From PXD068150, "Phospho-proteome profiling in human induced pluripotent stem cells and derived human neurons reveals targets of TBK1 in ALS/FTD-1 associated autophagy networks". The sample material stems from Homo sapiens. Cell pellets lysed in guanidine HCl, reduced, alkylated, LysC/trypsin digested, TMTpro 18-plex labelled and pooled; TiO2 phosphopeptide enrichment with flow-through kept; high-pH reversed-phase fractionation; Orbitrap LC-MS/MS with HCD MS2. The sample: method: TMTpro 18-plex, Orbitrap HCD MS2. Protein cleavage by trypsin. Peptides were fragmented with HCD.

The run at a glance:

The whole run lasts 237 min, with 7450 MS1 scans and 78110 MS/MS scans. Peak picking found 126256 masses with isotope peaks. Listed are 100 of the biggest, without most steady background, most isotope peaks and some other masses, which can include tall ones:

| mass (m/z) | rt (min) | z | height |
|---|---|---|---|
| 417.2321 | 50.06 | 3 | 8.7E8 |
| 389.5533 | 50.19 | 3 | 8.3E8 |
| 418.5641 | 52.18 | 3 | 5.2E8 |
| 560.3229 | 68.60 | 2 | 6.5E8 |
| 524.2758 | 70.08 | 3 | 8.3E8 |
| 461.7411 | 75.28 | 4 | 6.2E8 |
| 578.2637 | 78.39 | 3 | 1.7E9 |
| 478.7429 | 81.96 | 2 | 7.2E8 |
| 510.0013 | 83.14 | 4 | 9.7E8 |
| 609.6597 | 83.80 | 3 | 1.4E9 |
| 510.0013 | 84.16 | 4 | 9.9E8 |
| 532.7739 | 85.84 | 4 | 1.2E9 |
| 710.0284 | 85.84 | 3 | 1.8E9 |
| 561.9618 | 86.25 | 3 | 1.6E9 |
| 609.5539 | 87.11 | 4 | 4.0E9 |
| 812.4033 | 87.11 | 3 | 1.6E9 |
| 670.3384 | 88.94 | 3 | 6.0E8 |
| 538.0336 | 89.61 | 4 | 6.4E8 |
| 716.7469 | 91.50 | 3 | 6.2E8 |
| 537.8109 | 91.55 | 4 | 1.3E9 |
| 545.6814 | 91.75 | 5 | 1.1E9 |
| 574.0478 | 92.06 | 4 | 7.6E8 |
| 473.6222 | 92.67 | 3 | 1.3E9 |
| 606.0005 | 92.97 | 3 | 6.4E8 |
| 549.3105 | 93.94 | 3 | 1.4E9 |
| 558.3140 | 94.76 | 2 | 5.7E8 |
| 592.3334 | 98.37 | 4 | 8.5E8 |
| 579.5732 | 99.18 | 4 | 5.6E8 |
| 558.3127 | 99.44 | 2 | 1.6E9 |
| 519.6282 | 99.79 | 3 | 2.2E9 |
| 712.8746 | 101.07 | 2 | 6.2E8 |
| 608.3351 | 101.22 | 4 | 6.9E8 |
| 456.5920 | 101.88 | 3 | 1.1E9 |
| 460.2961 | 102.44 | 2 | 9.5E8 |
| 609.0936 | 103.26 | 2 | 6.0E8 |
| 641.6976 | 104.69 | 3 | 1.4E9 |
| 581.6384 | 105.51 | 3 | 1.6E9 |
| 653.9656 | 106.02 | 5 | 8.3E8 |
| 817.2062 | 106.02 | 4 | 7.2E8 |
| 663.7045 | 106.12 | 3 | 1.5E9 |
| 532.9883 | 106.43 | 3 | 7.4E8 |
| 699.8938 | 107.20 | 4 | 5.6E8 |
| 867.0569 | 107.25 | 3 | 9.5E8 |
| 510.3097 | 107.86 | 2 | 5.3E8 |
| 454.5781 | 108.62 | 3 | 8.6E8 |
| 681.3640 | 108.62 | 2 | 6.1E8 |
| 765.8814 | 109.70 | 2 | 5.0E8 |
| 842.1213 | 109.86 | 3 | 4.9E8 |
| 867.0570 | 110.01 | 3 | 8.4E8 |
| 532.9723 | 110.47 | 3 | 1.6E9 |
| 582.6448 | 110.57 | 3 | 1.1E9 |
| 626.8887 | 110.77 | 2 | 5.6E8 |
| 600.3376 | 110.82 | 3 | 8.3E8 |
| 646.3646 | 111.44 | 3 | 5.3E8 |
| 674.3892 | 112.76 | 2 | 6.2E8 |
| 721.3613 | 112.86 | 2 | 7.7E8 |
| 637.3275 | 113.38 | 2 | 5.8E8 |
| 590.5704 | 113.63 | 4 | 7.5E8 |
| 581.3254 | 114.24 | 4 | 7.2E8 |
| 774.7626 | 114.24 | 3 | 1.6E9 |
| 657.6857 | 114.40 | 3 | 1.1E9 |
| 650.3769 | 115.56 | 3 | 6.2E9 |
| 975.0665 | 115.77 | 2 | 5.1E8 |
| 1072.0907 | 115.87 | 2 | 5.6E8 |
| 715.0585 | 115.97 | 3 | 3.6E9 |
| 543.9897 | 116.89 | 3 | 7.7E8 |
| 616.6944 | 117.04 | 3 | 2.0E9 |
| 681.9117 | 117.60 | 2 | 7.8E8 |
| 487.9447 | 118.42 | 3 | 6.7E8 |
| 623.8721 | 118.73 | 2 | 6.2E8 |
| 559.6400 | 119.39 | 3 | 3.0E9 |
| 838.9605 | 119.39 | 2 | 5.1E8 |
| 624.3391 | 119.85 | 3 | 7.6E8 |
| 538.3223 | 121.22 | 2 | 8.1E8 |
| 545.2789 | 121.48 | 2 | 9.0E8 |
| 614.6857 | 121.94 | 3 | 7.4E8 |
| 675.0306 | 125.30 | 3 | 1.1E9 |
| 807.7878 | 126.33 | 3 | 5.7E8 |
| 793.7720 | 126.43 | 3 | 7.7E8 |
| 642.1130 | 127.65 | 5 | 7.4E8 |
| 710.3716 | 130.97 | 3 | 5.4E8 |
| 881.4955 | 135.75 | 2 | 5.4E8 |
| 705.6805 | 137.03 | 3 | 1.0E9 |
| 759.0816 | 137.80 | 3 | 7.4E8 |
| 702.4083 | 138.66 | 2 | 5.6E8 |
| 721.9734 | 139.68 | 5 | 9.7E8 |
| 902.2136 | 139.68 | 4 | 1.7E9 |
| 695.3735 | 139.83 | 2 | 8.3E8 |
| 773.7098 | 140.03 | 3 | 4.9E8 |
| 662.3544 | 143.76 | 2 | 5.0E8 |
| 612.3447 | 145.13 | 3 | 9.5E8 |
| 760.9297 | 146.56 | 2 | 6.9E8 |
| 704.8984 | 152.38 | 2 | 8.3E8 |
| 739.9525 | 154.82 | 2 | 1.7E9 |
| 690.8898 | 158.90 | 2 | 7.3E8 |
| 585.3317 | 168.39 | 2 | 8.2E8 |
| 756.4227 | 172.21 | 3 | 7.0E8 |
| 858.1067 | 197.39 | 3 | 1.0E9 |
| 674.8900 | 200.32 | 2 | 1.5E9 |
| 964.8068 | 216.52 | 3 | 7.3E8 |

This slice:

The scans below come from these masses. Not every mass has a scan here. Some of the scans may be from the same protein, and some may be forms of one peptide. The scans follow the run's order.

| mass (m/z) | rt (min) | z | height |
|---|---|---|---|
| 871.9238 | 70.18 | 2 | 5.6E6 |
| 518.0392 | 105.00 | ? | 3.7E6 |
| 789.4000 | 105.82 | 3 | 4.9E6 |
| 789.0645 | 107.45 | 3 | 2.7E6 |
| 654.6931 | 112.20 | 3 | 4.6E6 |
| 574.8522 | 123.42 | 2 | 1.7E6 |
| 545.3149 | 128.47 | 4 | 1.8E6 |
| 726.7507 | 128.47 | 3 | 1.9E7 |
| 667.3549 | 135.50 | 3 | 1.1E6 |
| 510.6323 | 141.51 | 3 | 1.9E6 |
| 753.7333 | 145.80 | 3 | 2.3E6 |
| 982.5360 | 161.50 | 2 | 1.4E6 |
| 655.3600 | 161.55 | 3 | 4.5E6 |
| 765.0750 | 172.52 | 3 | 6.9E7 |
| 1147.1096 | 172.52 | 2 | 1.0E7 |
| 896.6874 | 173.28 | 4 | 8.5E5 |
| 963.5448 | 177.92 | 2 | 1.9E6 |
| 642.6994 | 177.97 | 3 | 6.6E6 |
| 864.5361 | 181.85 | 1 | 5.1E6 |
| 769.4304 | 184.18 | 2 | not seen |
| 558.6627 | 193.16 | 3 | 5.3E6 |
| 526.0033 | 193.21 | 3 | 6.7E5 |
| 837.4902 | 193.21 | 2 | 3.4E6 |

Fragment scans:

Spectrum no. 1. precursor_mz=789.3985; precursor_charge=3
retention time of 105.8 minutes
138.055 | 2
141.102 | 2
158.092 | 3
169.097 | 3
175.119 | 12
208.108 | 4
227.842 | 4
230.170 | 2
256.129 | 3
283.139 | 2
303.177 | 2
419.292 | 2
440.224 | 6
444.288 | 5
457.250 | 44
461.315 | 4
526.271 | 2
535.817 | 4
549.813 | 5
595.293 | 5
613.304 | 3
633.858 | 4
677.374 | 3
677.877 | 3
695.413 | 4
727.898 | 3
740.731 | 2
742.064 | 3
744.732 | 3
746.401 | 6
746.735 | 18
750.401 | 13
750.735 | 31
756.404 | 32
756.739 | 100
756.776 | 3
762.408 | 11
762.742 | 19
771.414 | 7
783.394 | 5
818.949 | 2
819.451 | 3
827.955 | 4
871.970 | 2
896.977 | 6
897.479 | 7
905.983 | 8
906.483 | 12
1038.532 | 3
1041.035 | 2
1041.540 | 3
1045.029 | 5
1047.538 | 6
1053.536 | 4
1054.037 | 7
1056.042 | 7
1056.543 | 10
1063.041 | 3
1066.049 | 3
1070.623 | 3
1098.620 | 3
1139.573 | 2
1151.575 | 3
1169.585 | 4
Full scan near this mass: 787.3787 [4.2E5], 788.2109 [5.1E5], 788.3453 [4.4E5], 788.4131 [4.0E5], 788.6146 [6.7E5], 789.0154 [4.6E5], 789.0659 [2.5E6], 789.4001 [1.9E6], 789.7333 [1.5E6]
Peptide matches:
1) [TMTpro]-RPPGPTTSPASTSLSS[Phospho]PGQR isolated at M+1	probable
Protein: 1-phosphatidylinositol 4,5-bisphosphate phosphodiesterase beta-3 (PLCB3, Q01970)
Interpreted peaks: 158.092 y1-17 | 175.119 y1 | 256.129 int(GPT) | 283.139 int(PGQ) | 303.177 y2 | 440.224 y4-17 | 457.250 y4 | 461.315 b1 | 526.271 y5-98 | 549.813 b8(2+) | 613.304 y6-98 | 633.858 b10(2+) | 677.374 b11(2+) | 677.877 b11(2+)+i | 695.413 b4-17 | 727.898 b12(2+) | 756.404 prec-98(3+) | 756.739 prec-98(3+)+i | 762.408 b13-18(2+) | 771.414 b13(2+) | 783.394 prec-17(3+) | 818.949 b14-18(2+) | 819.451 b14-18(2+)+i | 827.955 b14(2+) | 905.983 b16-98(2+) | 906.483 b16-98(2+)+i | 1070.623 a8 | 1098.620 b8 | 1169.585 y12-98

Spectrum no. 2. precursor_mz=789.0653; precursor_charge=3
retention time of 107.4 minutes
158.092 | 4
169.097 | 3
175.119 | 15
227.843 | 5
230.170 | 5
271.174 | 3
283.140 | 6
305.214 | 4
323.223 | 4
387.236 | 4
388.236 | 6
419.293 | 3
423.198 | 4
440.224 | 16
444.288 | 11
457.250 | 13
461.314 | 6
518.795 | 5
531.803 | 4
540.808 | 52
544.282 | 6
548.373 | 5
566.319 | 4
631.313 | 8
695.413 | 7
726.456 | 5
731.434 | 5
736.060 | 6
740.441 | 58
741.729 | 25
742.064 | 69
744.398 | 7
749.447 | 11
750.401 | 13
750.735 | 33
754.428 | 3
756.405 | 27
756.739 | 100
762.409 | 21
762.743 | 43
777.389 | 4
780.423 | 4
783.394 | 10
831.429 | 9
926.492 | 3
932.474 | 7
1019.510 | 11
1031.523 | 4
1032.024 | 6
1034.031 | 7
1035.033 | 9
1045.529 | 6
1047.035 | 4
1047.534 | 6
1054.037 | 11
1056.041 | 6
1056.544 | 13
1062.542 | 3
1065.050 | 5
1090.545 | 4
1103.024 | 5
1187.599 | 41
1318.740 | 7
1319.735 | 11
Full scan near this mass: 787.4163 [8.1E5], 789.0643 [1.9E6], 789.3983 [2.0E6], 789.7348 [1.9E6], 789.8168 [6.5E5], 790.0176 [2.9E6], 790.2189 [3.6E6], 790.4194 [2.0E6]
Peptide matches:
1) [TMTpro]-RPPGPTTS[Phospho]PASTSLSSPGQR	probable
2) [TMTpro]-RPPGPTT[Phospho]SPASTSLSSPGQR	outside chance
Protein: 1-phosphatidylinositol 4,5-bisphosphate phosphodiesterase beta-3 (PLCB3, Q01970)
Interpreted peaks under the best match: 158.092 y1-17 | 175.119 y1 | 271.174 b2-17(2+) | 283.140 int(PGQ) | 305.214 cleaved tag | 440.224 y4-17 | 457.250 y4 | 461.314 b1 | 540.808 b8-98(2+) | 544.282 y5 | 631.313 y6 | 695.413 b4-17 | 744.398 y7 | 756.405 prec-98(3+) | 762.409 b13-98(2+) | 783.394 prec-17(3+) | 831.429 y8 | 932.474 y9 | 1019.510 y10 | 1090.545 y11 | 1187.599 y12

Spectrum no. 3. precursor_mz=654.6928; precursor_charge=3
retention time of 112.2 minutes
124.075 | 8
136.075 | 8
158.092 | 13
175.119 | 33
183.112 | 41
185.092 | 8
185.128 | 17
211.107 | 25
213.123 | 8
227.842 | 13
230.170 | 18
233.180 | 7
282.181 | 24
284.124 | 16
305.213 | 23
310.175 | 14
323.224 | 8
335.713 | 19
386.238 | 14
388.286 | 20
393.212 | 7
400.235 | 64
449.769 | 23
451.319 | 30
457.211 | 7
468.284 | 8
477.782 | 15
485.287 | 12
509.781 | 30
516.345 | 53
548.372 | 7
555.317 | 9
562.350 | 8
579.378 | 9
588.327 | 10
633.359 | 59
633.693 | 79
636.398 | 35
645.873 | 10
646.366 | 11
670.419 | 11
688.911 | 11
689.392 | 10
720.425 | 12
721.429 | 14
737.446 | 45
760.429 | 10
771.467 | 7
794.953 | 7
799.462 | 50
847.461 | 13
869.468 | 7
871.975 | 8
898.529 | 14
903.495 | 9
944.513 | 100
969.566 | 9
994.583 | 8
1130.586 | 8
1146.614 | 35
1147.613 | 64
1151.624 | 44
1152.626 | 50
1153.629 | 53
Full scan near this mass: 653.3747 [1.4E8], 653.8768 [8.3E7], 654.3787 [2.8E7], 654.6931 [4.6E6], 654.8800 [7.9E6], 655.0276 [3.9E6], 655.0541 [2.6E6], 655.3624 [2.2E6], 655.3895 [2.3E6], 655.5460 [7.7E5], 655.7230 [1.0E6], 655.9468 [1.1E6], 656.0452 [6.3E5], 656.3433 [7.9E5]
Peptide matches:
1) [Acetyl]-PSVMEK[TMTpro]PSAGSGILSR	probable
Protein: REST corepressor 2 (RCOR2, Q8IZ40)
Interpreted peaks: 158.092 y1-17 | 175.119 y1 | 305.213 cleaved tag | 457.211 b4 | 509.781 b6(2+) | 688.911 y11(2+) | 689.392 y7 | 760.429 y8 | 847.461 y9 | 903.495 y15-17(2+) | 944.513 y10

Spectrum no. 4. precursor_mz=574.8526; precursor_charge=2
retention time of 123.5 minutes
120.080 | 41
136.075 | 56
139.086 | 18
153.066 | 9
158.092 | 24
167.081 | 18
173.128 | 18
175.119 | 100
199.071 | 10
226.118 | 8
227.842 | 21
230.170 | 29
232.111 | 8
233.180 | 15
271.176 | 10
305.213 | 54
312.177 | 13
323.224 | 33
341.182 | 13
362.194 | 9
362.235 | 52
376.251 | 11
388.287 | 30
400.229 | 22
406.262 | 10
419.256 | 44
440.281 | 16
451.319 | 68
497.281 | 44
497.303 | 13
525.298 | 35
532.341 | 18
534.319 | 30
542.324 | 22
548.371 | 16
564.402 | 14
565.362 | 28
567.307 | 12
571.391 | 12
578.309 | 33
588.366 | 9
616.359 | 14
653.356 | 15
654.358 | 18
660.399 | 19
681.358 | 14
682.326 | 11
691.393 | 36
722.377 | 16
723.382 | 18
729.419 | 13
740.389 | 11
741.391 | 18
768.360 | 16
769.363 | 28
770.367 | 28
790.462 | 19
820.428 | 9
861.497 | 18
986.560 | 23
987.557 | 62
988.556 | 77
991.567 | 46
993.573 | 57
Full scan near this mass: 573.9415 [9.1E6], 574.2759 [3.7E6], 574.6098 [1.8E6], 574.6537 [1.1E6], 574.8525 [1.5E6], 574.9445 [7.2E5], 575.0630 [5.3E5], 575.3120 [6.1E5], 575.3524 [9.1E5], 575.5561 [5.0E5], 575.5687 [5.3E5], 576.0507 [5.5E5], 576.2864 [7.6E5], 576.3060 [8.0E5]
Peptide matches:
1) [TMTpro]-GSELVALR	secure
Protein: Leucine zipper putative tumor suppressor 2 (LZTS2, Q9BRK4)
Interpreted peaks: 158.092 y1-17 | 175.119 y1 | 271.176 y2-17 | 305.213 cleaved tag | 362.235 b1 | 571.391 y5 | 578.309 b3 | 691.393 b4 | 790.462 b5 | 861.497 b6

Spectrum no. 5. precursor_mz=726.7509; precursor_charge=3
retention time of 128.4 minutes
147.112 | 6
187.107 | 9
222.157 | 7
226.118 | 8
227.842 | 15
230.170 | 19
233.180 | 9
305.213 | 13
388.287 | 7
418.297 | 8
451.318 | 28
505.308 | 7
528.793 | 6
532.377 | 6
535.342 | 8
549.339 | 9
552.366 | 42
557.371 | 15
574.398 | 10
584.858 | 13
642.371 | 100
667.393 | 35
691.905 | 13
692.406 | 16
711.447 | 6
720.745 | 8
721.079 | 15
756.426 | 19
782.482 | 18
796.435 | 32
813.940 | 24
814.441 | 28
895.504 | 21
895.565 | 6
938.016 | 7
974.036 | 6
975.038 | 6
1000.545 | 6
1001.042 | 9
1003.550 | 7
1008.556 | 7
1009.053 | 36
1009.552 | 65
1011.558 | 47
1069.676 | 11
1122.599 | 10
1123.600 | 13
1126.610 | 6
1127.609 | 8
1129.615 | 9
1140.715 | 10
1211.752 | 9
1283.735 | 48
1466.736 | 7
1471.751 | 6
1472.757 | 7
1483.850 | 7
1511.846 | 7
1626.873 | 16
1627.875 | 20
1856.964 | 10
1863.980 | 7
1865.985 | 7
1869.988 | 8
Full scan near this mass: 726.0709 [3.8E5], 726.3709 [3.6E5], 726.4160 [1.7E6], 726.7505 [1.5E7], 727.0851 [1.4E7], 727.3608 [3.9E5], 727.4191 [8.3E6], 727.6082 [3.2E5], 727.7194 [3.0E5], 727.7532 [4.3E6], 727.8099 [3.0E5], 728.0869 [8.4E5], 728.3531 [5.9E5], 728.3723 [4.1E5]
Peptide matches:
1) [TMTpro]-LRPGALGGAADVEDTK[TMTpro]	secure
Protein: 1-phosphatidylinositol 4,5-bisphosphate phosphodiesterase beta-3 (PLCB3, Q01970)
Interpreted peaks: 226.118 int(PGA) | 305.213 cleaved tag | 418.297 b1 | 451.318 y1 | 505.308 b8-17(2+) | 535.342 y2-17 | 549.339 b9(2+) | 552.366 y2 | 557.371 b2-17 | 574.398 b2 | 584.858 b10(2+) | 642.371 b11(2+) | 667.393 y3 | 691.905 b12(2+) | 692.406 b12(2+)+i | 711.447 b4-17 | 720.745 prec-18(3+) | 721.079 prec-17(3+) | 756.426 b13(2+) | 782.482 b5-17 | 796.435 y4 | 813.940 b14(2+) | 814.441 b14(2+)+i | 895.504 y5 | 895.565 b6-17 | 1283.735 b11 | 1483.850 a13 | 1511.846 b13 | 1626.873 b14 | 1627.875 b14+i

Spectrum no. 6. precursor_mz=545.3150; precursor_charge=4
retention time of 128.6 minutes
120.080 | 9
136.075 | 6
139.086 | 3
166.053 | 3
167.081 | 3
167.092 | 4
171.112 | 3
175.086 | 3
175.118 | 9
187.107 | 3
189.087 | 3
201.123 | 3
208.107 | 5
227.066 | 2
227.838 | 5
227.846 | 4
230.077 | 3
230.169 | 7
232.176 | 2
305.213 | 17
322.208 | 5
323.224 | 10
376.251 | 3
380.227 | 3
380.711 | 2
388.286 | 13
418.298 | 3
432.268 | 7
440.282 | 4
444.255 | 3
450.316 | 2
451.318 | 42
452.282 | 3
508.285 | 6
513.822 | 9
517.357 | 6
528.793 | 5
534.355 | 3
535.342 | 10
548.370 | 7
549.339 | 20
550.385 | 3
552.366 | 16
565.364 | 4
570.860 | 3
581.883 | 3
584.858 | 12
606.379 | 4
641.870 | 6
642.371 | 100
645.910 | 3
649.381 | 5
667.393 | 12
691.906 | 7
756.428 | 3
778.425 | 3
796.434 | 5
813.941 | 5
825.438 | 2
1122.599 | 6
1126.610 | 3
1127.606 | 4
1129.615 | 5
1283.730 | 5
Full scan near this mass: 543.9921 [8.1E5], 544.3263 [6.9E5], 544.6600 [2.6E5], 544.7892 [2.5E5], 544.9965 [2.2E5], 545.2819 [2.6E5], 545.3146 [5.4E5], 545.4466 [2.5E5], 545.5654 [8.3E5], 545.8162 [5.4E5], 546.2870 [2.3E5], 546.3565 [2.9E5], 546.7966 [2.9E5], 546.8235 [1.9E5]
Same neutral mass as scan 5, at another charge and at about the same time. Recurring here: that scan's b11(2+), b12(2+), b13(2+), b14(2+), y1, y2, y3 and y4.
Peptide matches:
1) [TMTpro]-LRPGALGGAADVEDTK[TMTpro]	secure
Protein: 1-phosphatidylinositol 4,5-bisphosphate phosphodiesterase beta-3 (PLCB3, Q01970)
Interpreted peaks: 171.112 int(LG) | 305.213 cleaved tag | 418.298 b1 | 451.318 y1 | 513.822 b8(2+) | 534.355 y2-18 | 535.342 y2-17 | 549.339 b9(2+) | 552.366 y2 | 584.858 b10(2+) | 642.371 b11(2+) | 649.381 y3-18 | 667.393 y3 | 691.906 b12(2+) | 756.428 b13(2+) | 778.425 y4-18 | 796.434 y4 | 813.941 b14(2+) | 1283.730 b11

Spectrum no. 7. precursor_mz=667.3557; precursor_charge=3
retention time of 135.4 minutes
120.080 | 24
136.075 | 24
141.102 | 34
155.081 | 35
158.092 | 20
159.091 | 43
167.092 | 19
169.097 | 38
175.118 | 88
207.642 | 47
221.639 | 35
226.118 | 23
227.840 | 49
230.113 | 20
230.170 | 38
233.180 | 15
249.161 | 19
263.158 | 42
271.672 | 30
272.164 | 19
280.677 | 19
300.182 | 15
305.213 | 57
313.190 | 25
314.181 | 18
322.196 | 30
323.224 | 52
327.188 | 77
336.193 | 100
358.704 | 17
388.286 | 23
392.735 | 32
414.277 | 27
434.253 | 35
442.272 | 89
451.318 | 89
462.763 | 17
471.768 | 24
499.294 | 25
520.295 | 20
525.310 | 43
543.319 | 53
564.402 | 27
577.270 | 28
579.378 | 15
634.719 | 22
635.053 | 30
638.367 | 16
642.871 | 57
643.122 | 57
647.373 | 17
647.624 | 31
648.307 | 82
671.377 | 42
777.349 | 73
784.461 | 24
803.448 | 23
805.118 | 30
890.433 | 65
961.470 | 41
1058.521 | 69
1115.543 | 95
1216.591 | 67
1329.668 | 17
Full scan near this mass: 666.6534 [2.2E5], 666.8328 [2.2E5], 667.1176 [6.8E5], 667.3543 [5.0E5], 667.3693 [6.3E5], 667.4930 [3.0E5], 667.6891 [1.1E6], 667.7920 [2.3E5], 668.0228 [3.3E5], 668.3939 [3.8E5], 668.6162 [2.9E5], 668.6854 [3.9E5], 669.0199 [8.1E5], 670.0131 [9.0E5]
Peptide matches:
1) [TMTpro]-HTQLTGPALEAWTDR	secure
Protein: Xylosyltransferase 2 (XYLT2, Q9H1B5)
Interpreted peaks: 141.102 int(PA-28) | 155.081 int(GP) | 158.092 y1-17 | 159.091 immonium W | 169.097 int(PA) | 175.118 y1 | 221.639 b1(2+) | 226.118 int(GPA) | 230.113 int(TQ) | 263.158 b2-18(2+) | 272.164 b2(2+) | 305.213 cleaved tag | 327.188 b3-18(2+) | 336.193 b3(2+) | 392.735 b4(2+) | 414.277 a1 | 434.253 b5-18(2+) | 442.272 b1 | 462.763 b6-18(2+) | 471.768 b6(2+) | 520.295 b7(2+) | 525.310 b2-18 | 543.319 b2 | 577.270 y4 | 648.307 y5 | 671.377 b3 | 777.349 y6 | 784.461 b4 | 890.433 y7 | 961.470 y8 | 1058.521 y9 | 1115.543 y10 | 1216.591 y11 | 1329.668 y12

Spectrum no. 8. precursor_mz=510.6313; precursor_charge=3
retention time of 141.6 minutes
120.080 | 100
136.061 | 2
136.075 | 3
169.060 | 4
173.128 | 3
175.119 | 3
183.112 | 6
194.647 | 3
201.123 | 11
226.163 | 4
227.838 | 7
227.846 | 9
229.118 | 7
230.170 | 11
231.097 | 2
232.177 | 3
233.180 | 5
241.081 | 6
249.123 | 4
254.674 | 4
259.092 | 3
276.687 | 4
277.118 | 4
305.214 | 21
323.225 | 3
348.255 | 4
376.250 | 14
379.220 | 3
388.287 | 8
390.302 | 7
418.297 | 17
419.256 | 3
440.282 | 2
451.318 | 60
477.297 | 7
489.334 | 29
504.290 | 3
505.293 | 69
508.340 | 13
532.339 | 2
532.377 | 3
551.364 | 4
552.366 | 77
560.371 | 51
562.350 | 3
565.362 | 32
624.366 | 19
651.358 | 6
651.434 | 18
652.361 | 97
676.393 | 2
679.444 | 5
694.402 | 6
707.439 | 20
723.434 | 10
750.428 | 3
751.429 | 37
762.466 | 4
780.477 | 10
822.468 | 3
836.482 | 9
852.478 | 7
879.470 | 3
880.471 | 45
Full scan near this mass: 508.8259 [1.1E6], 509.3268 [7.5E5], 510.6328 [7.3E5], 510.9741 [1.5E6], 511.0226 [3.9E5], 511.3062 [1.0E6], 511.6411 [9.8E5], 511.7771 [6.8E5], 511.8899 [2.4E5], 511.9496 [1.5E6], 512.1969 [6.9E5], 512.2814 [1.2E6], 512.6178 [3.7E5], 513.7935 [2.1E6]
Peptide matches:
1) [TMTpro]-IAAFEEGGK[TMTpro]	secure
Protein: 1-phosphatidylinositol 4,5-bisphosphate phosphodiesterase beta-3 (PLCB3, Q01970)
Interpreted peaks: 120.080 immonium F | 226.163 y1(2+) | 254.674 y2(2+) | 305.214 cleaved tag | 390.302 a1 | 418.297 b1 | 451.318 y1 | 489.334 b2 | 508.340 y2 | 532.377 a3 | 560.371 b3 | 565.362 y3 | 676.393 y4-18 | 679.444 a4 | 694.402 y4 | 707.439 b4 | 836.482 b5

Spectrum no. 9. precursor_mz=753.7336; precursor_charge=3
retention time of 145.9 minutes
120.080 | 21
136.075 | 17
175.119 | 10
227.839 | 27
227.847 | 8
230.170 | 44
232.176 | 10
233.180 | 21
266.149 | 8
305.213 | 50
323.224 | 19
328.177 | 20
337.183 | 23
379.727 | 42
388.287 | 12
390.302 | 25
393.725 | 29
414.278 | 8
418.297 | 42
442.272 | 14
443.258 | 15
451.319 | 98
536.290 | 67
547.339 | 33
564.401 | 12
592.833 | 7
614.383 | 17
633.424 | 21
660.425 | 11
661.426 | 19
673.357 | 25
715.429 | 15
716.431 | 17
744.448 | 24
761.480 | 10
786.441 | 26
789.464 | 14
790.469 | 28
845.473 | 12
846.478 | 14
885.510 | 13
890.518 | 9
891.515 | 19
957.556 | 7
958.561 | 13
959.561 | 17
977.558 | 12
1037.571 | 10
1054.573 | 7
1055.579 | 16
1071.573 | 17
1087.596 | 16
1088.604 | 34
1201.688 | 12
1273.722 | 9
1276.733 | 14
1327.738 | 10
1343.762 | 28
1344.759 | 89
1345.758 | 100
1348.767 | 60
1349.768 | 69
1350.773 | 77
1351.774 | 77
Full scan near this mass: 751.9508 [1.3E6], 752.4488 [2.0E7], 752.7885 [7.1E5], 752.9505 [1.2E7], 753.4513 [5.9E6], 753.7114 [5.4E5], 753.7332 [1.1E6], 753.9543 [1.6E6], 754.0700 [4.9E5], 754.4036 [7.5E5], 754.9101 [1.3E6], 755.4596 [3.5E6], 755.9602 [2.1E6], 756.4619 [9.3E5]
Peptide matches:
1) [TMTpro]-HSSGIVADLSEQS[Phospho]LK[TMTpro]	secure
Protein: Protein phosphatase 1 regulatory subunit 7 (PPP1R7, Q15435)
Interpreted peaks: 305.213 cleaved tag | 328.177 b4-18(2+) | 337.183 b4(2+) | 393.725 b5(2+) | 414.278 a1 | 442.272 b1 | 443.258 b6(2+) | 451.319 y1 | 536.290 b8(2+) | 564.401 y2 | 592.833 b9(2+) | 633.424 y3-98 | 673.357 b4 | 761.480 y4-98 | 786.441 b5 | 885.510 b6 | 890.518 y5-98 | 977.558 y6-98 | 1071.573 b8
Apparently also in the isolation window: [TMTpro]-IELETYK[TMTpro], charge 2, m/z 752.45; its peaks: 547.339 b2 | 614.383 y2 | 660.425 b3 | 715.429 y3 | 789.464 b4 | 957.556 y5

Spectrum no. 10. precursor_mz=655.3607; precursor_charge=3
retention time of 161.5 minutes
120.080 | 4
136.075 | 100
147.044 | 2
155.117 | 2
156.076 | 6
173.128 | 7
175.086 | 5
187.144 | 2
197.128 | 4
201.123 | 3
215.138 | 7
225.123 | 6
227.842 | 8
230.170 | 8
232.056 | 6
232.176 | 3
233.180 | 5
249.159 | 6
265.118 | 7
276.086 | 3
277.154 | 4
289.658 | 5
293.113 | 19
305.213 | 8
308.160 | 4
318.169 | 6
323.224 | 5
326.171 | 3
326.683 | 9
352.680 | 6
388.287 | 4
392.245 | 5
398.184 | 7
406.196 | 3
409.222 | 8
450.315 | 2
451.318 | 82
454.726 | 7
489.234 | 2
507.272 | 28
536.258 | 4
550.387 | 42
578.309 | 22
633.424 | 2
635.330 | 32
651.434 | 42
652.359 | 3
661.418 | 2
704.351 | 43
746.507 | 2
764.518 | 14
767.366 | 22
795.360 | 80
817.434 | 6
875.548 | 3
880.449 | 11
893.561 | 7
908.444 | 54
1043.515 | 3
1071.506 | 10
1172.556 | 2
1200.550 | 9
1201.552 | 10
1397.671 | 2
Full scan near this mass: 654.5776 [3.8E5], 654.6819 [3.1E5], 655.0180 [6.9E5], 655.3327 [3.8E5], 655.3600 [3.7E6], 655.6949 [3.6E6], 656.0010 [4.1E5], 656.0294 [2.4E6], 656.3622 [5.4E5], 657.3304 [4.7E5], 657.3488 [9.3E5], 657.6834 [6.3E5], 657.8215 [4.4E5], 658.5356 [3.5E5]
Peptide matches:
1) [TMTpro]-SDAGC[Carbamidomethyl]LYELTVK[TMTpro]	secure
Protein: F-box only protein 2 (FBXO2, Q9UK22)
Interpreted peaks: 136.075 immonium Y | 173.128 int(TV-28) | 187.144 int(LT-28) | 197.128 int(LT-18) | 201.123 int(TV) | 215.138 int(LT) | 249.159 int(LY-28) | 265.118 int(YE-28) | 277.154 int(LY) | 293.113 int(YE) | 305.213 cleaved tag | 392.245 b1 | 406.196 int(LYE) | 451.318 y1 | 507.272 b2 | 550.387 y2 | 578.309 b3 | 633.424 y3-18 | 635.330 b4 | 651.434 y3 | 746.507 y4-18 | 764.518 y4 | 767.366 a5 | 795.360 b5 | 875.548 y5-18 | 880.449 a6 | 893.561 y5 | 908.444 b6 | 1043.515 a7 | 1071.506 b7 | 1172.556 a8 | 1200.550 b8 | 1201.552 b8+i

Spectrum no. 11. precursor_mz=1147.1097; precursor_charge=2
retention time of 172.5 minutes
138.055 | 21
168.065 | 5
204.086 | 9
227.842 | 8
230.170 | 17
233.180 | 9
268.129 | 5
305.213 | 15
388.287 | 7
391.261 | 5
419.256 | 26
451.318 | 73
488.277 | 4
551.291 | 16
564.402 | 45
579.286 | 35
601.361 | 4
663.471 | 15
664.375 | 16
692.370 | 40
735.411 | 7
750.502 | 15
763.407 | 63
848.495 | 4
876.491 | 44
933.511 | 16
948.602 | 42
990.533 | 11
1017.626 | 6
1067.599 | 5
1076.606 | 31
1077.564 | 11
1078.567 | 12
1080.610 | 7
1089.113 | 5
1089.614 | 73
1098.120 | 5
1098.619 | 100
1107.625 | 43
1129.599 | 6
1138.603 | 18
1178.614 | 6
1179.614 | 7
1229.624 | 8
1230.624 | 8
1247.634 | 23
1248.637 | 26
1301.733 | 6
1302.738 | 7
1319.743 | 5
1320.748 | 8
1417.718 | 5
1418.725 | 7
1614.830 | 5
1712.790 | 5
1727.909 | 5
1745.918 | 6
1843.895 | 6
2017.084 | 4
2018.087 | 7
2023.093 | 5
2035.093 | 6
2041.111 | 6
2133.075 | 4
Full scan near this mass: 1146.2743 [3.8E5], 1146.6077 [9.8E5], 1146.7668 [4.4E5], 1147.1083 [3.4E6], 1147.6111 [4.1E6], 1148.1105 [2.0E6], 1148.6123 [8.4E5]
Peptide matches:
1) [TMTpro]-NC[Carbamidomethyl]LALGGSTS[Phospho]PTSVIK[TMTpro]	secure
Protein: Methylcytosine dioxygenase TET1 (TET1, Q8NFU7)
Interpreted peaks: 305.213 cleaved tag | 391.261 a1 | 419.256 b1 | 451.318 y1 | 551.291 a2 | 564.402 y2 | 579.286 b2 | 663.471 y3 | 664.375 a3 | 692.370 b3 | 735.411 a4 | 750.502 y4 | 763.407 b4 | 848.495 a5 | 876.491 b5 | 933.511 b6 | 948.602 y6 | 990.533 b7 | 1017.626 y7-98 | 1077.564 b8 | 1078.567 b8+i | 1098.120 prec-98(2+) | 1138.603 prec-17(2+) | 1178.614 b9 | 1179.614 b9+i | 1247.634 b10-98 | 1248.637 b10-98+i | 1319.743 y11-98 | 1320.748 y11-98+i | 1417.718 y11 | 1418.725 y11+i | 1712.790 b14-17

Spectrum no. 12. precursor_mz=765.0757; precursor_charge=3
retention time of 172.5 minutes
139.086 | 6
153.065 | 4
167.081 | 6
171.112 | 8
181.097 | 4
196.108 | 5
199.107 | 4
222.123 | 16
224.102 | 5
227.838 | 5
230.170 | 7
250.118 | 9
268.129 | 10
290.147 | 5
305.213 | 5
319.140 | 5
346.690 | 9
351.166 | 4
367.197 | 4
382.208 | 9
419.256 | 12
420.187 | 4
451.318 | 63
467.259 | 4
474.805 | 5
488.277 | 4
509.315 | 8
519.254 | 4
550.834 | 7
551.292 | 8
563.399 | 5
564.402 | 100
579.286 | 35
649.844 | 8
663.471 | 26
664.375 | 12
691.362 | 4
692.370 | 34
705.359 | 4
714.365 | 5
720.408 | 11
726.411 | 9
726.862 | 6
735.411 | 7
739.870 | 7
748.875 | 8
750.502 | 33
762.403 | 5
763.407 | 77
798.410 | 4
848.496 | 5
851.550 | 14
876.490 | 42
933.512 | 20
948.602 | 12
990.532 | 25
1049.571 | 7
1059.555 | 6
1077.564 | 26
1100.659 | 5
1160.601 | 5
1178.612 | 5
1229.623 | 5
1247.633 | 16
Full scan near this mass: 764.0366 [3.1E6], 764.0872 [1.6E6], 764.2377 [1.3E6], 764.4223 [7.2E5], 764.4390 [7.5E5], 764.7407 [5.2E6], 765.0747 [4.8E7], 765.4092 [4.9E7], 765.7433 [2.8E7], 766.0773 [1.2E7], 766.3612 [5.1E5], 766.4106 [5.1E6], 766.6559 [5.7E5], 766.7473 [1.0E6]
The same neutral mass as scan 11, at another charge and at about the same time. Shared peaks include scan 11's b7, b8, b9, y1, y2, y3, y4 and y6.
Peptide matches:
1) [TMTpro]-NC[Carbamidomethyl]LALGGSTS[Phospho]PTSVIK[TMTpro]	secure
Protein: Methylcytosine dioxygenase TET1 (TET1, Q8NFU7)
Interpreted peaks: 171.112 int(LG) | 181.097 int(PT-18) | 199.107 int(PT) | 305.213 cleaved tag | 419.256 b1 | 451.318 y1 | 474.805 y6(2+) | 509.315 y7-98(2+) | 551.292 a2 | 564.402 y2 | 579.286 b2 | 663.471 y3 | 664.375 a3 | 692.370 b3 | 735.411 a4 | 750.502 y4 | 763.407 b4 | 848.496 a5 | 851.550 y5 | 876.490 b5 | 933.512 b6 | 948.602 y6 | 990.532 b7 | 1049.571 a8 | 1059.555 b8-18 | 1077.564 b8 | 1160.601 b9-18 | 1178.612 b9 | 1247.633 b10-98

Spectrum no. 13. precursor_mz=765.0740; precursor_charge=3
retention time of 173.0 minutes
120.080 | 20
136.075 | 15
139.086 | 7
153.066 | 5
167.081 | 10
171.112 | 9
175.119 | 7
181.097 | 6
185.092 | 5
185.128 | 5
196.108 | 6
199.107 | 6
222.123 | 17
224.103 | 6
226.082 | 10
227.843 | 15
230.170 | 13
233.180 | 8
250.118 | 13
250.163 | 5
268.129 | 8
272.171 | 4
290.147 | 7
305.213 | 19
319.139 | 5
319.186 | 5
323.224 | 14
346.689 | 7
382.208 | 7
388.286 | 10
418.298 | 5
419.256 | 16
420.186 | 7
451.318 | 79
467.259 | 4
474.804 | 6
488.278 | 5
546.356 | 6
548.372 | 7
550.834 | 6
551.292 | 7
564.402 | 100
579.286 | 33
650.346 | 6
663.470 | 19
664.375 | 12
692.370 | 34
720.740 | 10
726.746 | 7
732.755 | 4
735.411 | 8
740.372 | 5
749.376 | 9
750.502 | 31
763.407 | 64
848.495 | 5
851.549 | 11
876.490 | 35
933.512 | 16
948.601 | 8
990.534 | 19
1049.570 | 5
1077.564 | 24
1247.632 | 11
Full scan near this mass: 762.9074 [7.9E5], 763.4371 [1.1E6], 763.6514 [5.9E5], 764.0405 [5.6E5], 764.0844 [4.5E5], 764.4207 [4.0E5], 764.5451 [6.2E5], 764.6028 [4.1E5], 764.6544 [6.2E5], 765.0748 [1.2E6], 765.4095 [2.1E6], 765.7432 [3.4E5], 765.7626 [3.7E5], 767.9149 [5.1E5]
Same neutral mass as scan 11, in a different charge state. Recurring here: scan 11's b6, b7, b8, y1, y2, y3, y4 and y6.
Peptide matches:
1) [TMTpro]-NC[Carbamidomethyl]LALGGSTS[Phospho]PTSVIK[TMTpro]	probable
2) [TMTpro]-NC[Carbamidomethyl]LALGGST[Phospho]SPTSVIK[TMTpro]	outside chance
Protein: Methylcytosine dioxygenase TET1 (TET1, Q8NFU7)
Interpreted peaks under the best match: 171.112 int(LG) | 181.097 int(PT-18) | 185.128 int(LA) | 199.107 int(PT) | 305.213 cleaved tag | 419.256 b1 | 451.318 y1 | 474.804 y6(2+) | 551.292 a2 | 564.402 y2 | 579.286 b2 | 663.470 y3 | 664.375 a3 | 692.370 b3 | 735.411 a4 | 750.502 y4 | 763.407 b4 | 848.495 a5 | 851.549 y5 | 876.490 b5 | 933.512 b6 | 948.601 y6 | 990.534 b7 | 1049.570 a8 | 1077.564 b8 | 1247.632 b10-98

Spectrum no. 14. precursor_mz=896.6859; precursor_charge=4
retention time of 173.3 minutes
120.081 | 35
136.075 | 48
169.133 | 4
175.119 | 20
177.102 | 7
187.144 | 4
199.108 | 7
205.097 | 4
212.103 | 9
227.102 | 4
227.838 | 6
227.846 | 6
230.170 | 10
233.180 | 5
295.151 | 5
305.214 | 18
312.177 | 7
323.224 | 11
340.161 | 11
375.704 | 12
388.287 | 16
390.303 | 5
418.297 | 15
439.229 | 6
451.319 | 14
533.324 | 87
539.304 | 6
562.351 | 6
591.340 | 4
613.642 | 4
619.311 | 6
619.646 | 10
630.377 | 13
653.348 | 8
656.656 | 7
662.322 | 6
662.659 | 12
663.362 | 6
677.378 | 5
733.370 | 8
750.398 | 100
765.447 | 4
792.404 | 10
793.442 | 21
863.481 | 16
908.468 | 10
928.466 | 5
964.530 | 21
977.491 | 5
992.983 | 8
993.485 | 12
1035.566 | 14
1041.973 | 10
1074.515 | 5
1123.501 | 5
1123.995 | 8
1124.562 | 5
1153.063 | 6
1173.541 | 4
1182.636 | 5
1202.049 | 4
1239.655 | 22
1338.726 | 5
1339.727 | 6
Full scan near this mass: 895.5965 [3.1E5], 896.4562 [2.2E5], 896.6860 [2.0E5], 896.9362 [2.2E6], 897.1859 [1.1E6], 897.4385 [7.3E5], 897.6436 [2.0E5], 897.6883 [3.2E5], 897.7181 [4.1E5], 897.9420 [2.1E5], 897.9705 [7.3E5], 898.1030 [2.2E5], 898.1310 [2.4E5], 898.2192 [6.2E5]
Peptide matches:
1) [TMTpro]-LDPYDS[Phospho]SEDDK[TMTpro]EYVGFATLPNQVHR	favoured
2) [TMTpro]-LDPYDSS[Phospho]EDDK[TMTpro]EYVGFATLPNQVHR	outside chance
Protein: Septin-4 (SEPTIN4, O43236)
Interpreted peaks under the best match: 120.081 immonium F | 136.075 immonium Y | 175.119 y1 | 177.102 int(GF-28) | 205.097 int(GF) | 212.103 int(PN) | 295.151 y2-17 | 305.214 cleaved tag | 312.177 y2 | 340.161 int(PNQ) | 375.704 y6(2+) | 390.303 a1 | 418.297 b1 | 439.229 int(PNQV) | 533.324 b2 | 539.304 y4 | 562.351 int(K[TMTpro]E) | 630.377 b3 | 653.348 y5 | 663.362 int(DDK[TMTpro]) | 677.378 int(DK[TMTpro]E) | 733.370 y6-17 | 750.398 y6 | 765.447 a4 | 792.404 int(EDDK[TMTpro]) | 793.442 b4 | 863.481 y7 | 908.468 b5 | 928.466 b11-98(2+) | 964.530 y8 | 977.491 b6-98 | 992.983 b12-98(2+) | 993.485 b12-98(2+)+i | 1035.566 y9 | 1041.973 b12(2+) | 1074.515 b13-98(2+) | 1123.501 b13(2+) | 1123.995 b13(2+)+i | 1182.636 y10 | 1239.655 y11 | 1338.726 y12 | 1339.727 y12+i

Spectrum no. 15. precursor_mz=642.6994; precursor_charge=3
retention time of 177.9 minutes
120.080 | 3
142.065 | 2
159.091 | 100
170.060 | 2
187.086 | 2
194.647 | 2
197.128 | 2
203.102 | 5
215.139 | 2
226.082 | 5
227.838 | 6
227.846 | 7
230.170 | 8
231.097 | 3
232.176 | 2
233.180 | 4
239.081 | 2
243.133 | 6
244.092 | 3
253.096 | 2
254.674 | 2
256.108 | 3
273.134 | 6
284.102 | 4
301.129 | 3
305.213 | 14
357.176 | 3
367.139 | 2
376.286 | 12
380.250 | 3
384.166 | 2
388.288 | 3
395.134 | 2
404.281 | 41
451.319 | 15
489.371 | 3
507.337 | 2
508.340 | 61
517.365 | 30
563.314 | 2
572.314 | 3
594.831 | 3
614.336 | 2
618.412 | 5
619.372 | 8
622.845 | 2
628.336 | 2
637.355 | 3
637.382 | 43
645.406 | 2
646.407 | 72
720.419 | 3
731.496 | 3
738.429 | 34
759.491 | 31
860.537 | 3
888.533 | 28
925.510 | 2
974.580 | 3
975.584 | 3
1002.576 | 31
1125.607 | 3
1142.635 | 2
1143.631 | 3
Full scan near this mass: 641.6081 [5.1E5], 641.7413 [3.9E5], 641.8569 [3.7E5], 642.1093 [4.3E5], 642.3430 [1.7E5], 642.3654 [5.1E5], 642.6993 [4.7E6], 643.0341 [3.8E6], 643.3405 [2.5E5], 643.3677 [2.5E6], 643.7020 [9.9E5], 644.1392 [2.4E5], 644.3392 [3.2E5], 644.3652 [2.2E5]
Peptide matches:
1) [TMTpro]-VIELENWTEGK[TMTpro]	secure
Protein: Ethylmalonyl-CoA decarboxylase (ECHDC1, Q9NTX5)
Interpreted peaks: 159.091 immonium W | 203.102 int(TE-28) | 215.139 int(IE-28) | 226.082 int(EN-18) | 231.097 int(TE) | 243.133 int(IE) | 244.092 int(EN) | 254.674 y2(2+) | 273.134 int(NW-28) | 301.129 int(NW) | 305.213 cleaved tag | 357.176 int(LEN) | 376.286 a1 | 404.281 b1 | 451.319 y1 | 489.371 a2 | 508.340 y2 | 517.365 b2 | 618.412 a3 | 619.372 y3-18 | 637.382 y3 | 646.407 b3 | 720.419 y4-18 | 731.496 a4 | 738.429 y4 | 759.491 b4 | 860.537 a5 | 888.533 b5 | 974.580 a6 | 975.584 a6+i | 1002.576 b6

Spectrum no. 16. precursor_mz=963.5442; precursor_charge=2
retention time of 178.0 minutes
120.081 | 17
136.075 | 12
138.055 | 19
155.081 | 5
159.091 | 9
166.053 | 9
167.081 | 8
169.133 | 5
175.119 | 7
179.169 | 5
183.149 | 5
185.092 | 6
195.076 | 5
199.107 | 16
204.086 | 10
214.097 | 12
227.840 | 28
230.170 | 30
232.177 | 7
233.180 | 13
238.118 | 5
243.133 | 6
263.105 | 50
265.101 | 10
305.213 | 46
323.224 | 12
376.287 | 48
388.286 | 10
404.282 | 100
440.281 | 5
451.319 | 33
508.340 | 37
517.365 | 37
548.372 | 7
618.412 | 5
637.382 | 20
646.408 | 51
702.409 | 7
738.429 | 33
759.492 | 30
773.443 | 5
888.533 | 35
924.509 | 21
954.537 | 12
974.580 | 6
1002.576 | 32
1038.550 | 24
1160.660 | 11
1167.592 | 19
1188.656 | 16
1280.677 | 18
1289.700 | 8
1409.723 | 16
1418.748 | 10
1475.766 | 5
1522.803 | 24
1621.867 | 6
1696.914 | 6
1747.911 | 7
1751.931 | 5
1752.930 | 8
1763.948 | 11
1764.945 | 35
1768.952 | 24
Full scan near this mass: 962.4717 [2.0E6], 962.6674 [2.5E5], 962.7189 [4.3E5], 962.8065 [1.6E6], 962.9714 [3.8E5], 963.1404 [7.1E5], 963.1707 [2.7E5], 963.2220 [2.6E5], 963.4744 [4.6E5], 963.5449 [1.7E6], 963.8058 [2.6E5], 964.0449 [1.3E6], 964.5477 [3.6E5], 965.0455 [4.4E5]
Same neutral mass as scan 15, in a different charge state and at about the same time. Shared peaks include that scan's b3, b4, b5, b6, y1, y2, y3 and y4.
Peptide matches:
1) [TMTpro]-VIELENWTEGK[TMTpro]	secure
Protein: Ethylmalonyl-CoA decarboxylase (ECHDC1, Q9NTX5)
Interpreted peaks: 159.091 immonium W | 243.133 int(IE) | 305.213 cleaved tag | 376.287 a1 | 404.282 b1 | 451.319 y1 | 508.340 y2 | 517.365 b2 | 618.412 a3 | 637.382 y3 | 646.408 b3 | 738.429 y4 | 759.492 b4 | 888.533 b5 | 924.509 y5 | 954.537 prec-18(2+) | 974.580 a6 | 1002.576 b6 | 1038.550 y6 | 1160.660 a7 | 1167.592 y7 | 1188.656 b7 | 1280.677 y8 | 1289.700 b8 | 1409.723 y9 | 1418.748 b9 | 1475.766 b10 | 1522.803 y10

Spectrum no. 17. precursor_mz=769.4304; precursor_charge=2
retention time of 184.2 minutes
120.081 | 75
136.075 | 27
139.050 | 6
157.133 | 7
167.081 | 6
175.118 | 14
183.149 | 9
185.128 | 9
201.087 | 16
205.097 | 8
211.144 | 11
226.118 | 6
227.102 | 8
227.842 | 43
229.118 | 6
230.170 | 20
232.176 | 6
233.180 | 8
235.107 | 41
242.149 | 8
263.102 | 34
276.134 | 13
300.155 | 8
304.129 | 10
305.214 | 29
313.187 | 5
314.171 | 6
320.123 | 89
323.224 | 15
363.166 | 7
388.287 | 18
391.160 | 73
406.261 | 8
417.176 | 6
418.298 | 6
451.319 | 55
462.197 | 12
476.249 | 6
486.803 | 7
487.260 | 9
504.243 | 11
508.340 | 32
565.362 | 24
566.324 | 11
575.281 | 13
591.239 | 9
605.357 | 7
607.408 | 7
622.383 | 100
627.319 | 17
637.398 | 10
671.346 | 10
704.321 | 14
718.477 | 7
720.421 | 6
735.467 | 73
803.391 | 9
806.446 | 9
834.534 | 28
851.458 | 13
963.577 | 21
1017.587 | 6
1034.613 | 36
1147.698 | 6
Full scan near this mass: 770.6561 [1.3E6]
Peptide matches:
1) DFGAIAEVIGNK[TMTpro]	secure
Protein: REST corepressor 2 (RCOR2, Q8IZ40)
Interpreted peaks: 120.081 immonium F | 157.133 int(AI-28) | 185.128 int(AI) | 201.087 int(AE) | 205.097 int(FG) | 229.118 int(EV) | 235.107 a2 | 242.149 int(GAI) | 263.102 b2 | 276.134 int(FGA) | 300.155 int(AEV) | 305.214 cleaved tag | 313.187 int(GAIA) | 314.171 int(IAE) | 320.123 b3 | 363.166 a4 | 391.160 b4 | 451.319 y1 | 476.249 a5 | 504.243 b5 | 565.362 y2 | 575.281 b6 | 605.357 y3-17 | 622.383 y3 | 704.321 b7 | 735.467 y4 | 803.391 b8 | 834.534 y5 | 963.577 y6 | 1017.587 y7-17 | 1034.613 y7 | 1147.698 y8

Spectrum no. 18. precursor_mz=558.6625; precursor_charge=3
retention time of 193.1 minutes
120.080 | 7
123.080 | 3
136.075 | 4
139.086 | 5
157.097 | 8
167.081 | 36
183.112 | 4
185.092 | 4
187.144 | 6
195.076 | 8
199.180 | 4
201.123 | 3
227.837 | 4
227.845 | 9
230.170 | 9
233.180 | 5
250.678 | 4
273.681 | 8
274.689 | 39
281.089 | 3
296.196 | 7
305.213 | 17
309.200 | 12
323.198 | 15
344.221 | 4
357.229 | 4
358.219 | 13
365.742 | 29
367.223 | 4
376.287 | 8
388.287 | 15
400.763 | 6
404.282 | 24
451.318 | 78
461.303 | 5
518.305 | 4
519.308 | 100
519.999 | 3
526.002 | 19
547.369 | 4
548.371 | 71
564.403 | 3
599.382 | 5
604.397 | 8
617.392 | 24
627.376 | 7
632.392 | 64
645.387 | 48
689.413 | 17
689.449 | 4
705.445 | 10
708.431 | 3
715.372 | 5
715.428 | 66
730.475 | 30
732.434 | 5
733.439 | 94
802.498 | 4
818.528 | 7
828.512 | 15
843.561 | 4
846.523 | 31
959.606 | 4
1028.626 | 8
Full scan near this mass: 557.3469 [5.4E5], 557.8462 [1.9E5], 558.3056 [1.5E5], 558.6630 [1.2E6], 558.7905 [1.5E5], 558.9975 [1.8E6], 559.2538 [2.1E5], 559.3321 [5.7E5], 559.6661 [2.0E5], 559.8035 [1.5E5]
Peptide matches:
1) [TMTpro]-VDLTLLS[Phospho]PK[TMTpro]	secure
Protein: Isoform 4 of Microtubule-associated protein 4 (MAP4, P27816-4)
Interpreted peaks: 274.689 y2(2+) | 281.089 int(LS[Phospho]) | 305.213 cleaved tag | 309.200 y3-98(2+) | 365.742 y4-98(2+) | 376.287 a1 | 404.282 b1 | 451.318 y1 | 519.308 b2 | 526.002 prec-98(3+) | 548.371 y2 | 604.397 a3 | 617.392 y3-98 | 632.392 b3 | 705.445 a4 | 715.372 y3 | 715.428 b4-18 | 730.475 y4-98 | 733.439 b4 | 818.528 a5 | 828.512 b5-18 | 843.561 y5-98 | 846.523 b5 | 959.606 b6 | 1028.626 b7-98

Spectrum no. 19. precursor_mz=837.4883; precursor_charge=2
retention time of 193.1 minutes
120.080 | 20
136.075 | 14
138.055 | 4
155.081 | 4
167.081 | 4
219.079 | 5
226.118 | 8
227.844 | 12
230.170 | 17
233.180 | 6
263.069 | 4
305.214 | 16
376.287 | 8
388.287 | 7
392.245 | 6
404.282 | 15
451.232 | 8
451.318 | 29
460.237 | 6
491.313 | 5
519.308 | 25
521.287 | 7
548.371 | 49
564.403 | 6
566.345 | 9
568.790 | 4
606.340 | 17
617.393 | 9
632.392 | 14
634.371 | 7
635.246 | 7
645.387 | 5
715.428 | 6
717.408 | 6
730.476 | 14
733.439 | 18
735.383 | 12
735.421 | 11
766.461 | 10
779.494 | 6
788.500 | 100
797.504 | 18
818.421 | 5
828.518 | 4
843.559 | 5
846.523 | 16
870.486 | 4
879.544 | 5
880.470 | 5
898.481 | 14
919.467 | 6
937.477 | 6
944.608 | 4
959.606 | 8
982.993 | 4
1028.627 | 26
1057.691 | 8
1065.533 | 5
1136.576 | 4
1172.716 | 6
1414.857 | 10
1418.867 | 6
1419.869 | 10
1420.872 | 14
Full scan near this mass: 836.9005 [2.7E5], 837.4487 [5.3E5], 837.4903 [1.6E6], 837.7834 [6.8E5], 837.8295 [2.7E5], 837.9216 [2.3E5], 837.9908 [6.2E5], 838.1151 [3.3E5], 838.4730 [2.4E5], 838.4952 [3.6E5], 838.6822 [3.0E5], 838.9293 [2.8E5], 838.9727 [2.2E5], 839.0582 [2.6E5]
Same neutral mass as scan 18, at another charge and at about the same time. Shared peaks include scan 18's b1, b2, b3, b4, b5, b6, y1 and y2.
Peptide matches:
1) [TMTpro]-VDLTLLS[Phospho]PK[TMTpro]	secure
Protein: Isoform 4 of Microtubule-associated protein 4 (MAP4, P27816-4)
Interpreted peaks: 305.214 cleaved tag | 376.287 a1 | 404.282 b1 | 451.318 y1 | 491.313 a2 | 519.308 b2 | 548.371 y2 | 617.393 y3-98 | 632.392 b3 | 715.428 b4-18 | 730.476 y4-98 | 733.439 b4 | 788.500 prec-98(2+) | 828.518 b5-18 | 843.559 y5-98 | 846.523 b5 | 944.608 y6-98 | 959.606 b6 | 1028.627 b7-98 | 1057.691 y7-98 | 1172.716 y8-98
Apparently also in the isolation window: [TMTpro]-TDITYPAGFM[Oxidation]DVISIDK[TMTpro], charge 3, m/z 837.45; its peaks: 521.287 b2 | 566.345 y2 | 634.371 b3 | 735.421 b4 | 766.461 y4 | 879.544 y5 | 898.481 b5

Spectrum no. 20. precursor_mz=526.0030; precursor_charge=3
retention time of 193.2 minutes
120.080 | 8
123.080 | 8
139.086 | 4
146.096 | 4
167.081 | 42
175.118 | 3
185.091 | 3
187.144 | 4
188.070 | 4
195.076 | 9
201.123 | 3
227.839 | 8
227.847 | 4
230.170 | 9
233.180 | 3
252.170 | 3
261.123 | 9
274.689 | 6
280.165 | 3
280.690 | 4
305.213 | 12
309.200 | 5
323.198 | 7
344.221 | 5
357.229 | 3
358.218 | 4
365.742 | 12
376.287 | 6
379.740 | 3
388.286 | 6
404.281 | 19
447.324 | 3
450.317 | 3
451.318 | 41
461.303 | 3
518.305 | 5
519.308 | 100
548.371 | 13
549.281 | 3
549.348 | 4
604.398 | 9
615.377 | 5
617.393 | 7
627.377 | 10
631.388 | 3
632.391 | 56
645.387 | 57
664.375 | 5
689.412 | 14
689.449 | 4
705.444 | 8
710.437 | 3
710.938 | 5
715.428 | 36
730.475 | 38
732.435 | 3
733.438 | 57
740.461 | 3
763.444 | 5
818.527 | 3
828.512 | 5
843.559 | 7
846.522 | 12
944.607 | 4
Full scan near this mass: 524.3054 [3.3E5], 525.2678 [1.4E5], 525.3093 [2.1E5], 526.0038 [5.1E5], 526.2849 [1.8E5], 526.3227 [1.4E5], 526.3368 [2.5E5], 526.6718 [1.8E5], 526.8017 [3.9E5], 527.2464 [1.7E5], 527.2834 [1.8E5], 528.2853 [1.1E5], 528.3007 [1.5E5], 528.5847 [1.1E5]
Relative to scan 19, this peptide measures about 97.97 Da lighter. The peaks in common include scan 19's b1, b2, b3, b4, b5, y1 and y2.
Peptide matches:
1) [TMTpro]-VDLTLLS[Dehydrated]PK[TMTpro]	probable
Protein: Isoform 4 of Microtubule-associated protein 4 (MAP4, P27816-4)
Interpreted peaks: 139.086 int(S[Dehydrated]P-28) | 167.081 int(S[Dehydrated]P) | 274.689 y2(2+) | 280.165 int(LS[Dehydrated]P) | 305.213 cleaved tag | 309.200 y3(2+) | 357.229 y4-17(2+) | 365.742 y4(2+) | 376.287 a1 | 404.281 b1 | 451.318 y1 | 519.308 b2 | 548.371 y2 | 604.398 a3 | 617.393 y3 | 632.391 b3 | 705.444 a4 | 715.428 b4-18 | 730.475 y4 | 733.438 b4 | 818.527 a5 | 828.512 b5-18 | 843.559 y5 | 846.522 b5 | 944.607 y6

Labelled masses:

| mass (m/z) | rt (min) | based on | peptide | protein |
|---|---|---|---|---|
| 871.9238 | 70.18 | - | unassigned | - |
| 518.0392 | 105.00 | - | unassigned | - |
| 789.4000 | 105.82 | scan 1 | [TMTpro]-RPPGPTTSPASTSLSS[Phospho]PGQR isolated at M+1 | PLCB3 |
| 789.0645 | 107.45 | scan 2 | [TMTpro]-RPPGPTTS[Phospho]PASTSLSSPGQR (site uncertain) | PLCB3 |
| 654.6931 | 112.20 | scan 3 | [Acetyl]-PSVMEK[TMTpro]PSAGSGILSR | RCOR2 |
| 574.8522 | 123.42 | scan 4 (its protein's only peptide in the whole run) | [TMTpro]-GSELVALR | LZTS2 (rests on one peptide) |
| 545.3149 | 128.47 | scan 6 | [TMTpro]-LRPGALGGAADVEDTK[TMTpro] | PLCB3 |
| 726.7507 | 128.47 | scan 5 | [TMTpro]-LRPGALGGAADVEDTK[TMTpro] | PLCB3 |
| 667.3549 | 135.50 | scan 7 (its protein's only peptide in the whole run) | [TMTpro]-HTQLTGPALEAWTDR | XYLT2 (rests on one peptide) |
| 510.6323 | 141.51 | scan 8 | [TMTpro]-IAAFEEGGK[TMTpro] | PLCB3 |
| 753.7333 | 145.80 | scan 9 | [TMTpro]-HSSGIVADLSEQS[Phospho]LK[TMTpro] | PPP1R7 |
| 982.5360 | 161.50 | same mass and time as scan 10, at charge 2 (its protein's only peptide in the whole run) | [TMTpro]-SDAGC[Carbamidomethyl]LYELTVK[TMTpro] | FBXO2 (rests on one peptide) |
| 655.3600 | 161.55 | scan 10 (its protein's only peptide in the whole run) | [TMTpro]-SDAGC[Carbamidomethyl]LYELTVK[TMTpro] | FBXO2 (rests on one peptide) |
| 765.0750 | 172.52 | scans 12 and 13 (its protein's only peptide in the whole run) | [TMTpro]-NC[Carbamidomethyl]LALGGSTS[Phospho]PTSVIK[TMTpro] | TET1 (rests on one peptide) |
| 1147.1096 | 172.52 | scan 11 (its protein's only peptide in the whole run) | [TMTpro]-NC[Carbamidomethyl]LALGGSTS[Phospho]PTSVIK[TMTpro] | TET1 (rests on one peptide) |
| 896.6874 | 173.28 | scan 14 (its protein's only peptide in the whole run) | [TMTpro]-LDPYDS[Phospho]SEDDK[TMTpro]EYVGFATLPNQVHR (site uncertain) | SEPTIN4 (rests on one peptide) |
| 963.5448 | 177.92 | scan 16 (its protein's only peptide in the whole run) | [TMTpro]-VIELENWTEGK[TMTpro] | ECHDC1 (rests on one peptide) |
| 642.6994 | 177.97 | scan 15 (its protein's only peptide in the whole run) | [TMTpro]-VIELENWTEGK[TMTpro] | ECHDC1 (rests on one peptide) |
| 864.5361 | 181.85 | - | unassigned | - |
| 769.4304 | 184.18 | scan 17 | DFGAIAEVIGNK[TMTpro] | RCOR2 |
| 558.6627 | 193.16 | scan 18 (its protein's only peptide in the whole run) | [TMTpro]-VDLTLLS[Phospho]PK[TMTpro] | MAP4 (rests on one peptide) |
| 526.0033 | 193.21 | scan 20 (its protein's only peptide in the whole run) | [TMTpro]-VDLTLLS[Dehydrated]PK[TMTpro] | MAP4 (rests on one peptide) |
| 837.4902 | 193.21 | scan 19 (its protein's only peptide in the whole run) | [TMTpro]-VDLTLLS[Phospho]PK[TMTpro] | MAP4 (rests on one peptide) |

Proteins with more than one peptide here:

- Scans 1, 2, 5, 6 and 8: 3 peptides of 1-phosphatidylinositol 4,5-bisphosphate phosphodiesterase beta-3 (PLCB3, Q01970). These scans cover residues 796-804, 919-938 and 1007-1022 of its 1234 residues.
- Scans 3 and 17: 2 peptides of REST corepressor 2 (RCOR2, Q8IZ40). These scans cover residues 2-17 and 350-361 of its 523 residues.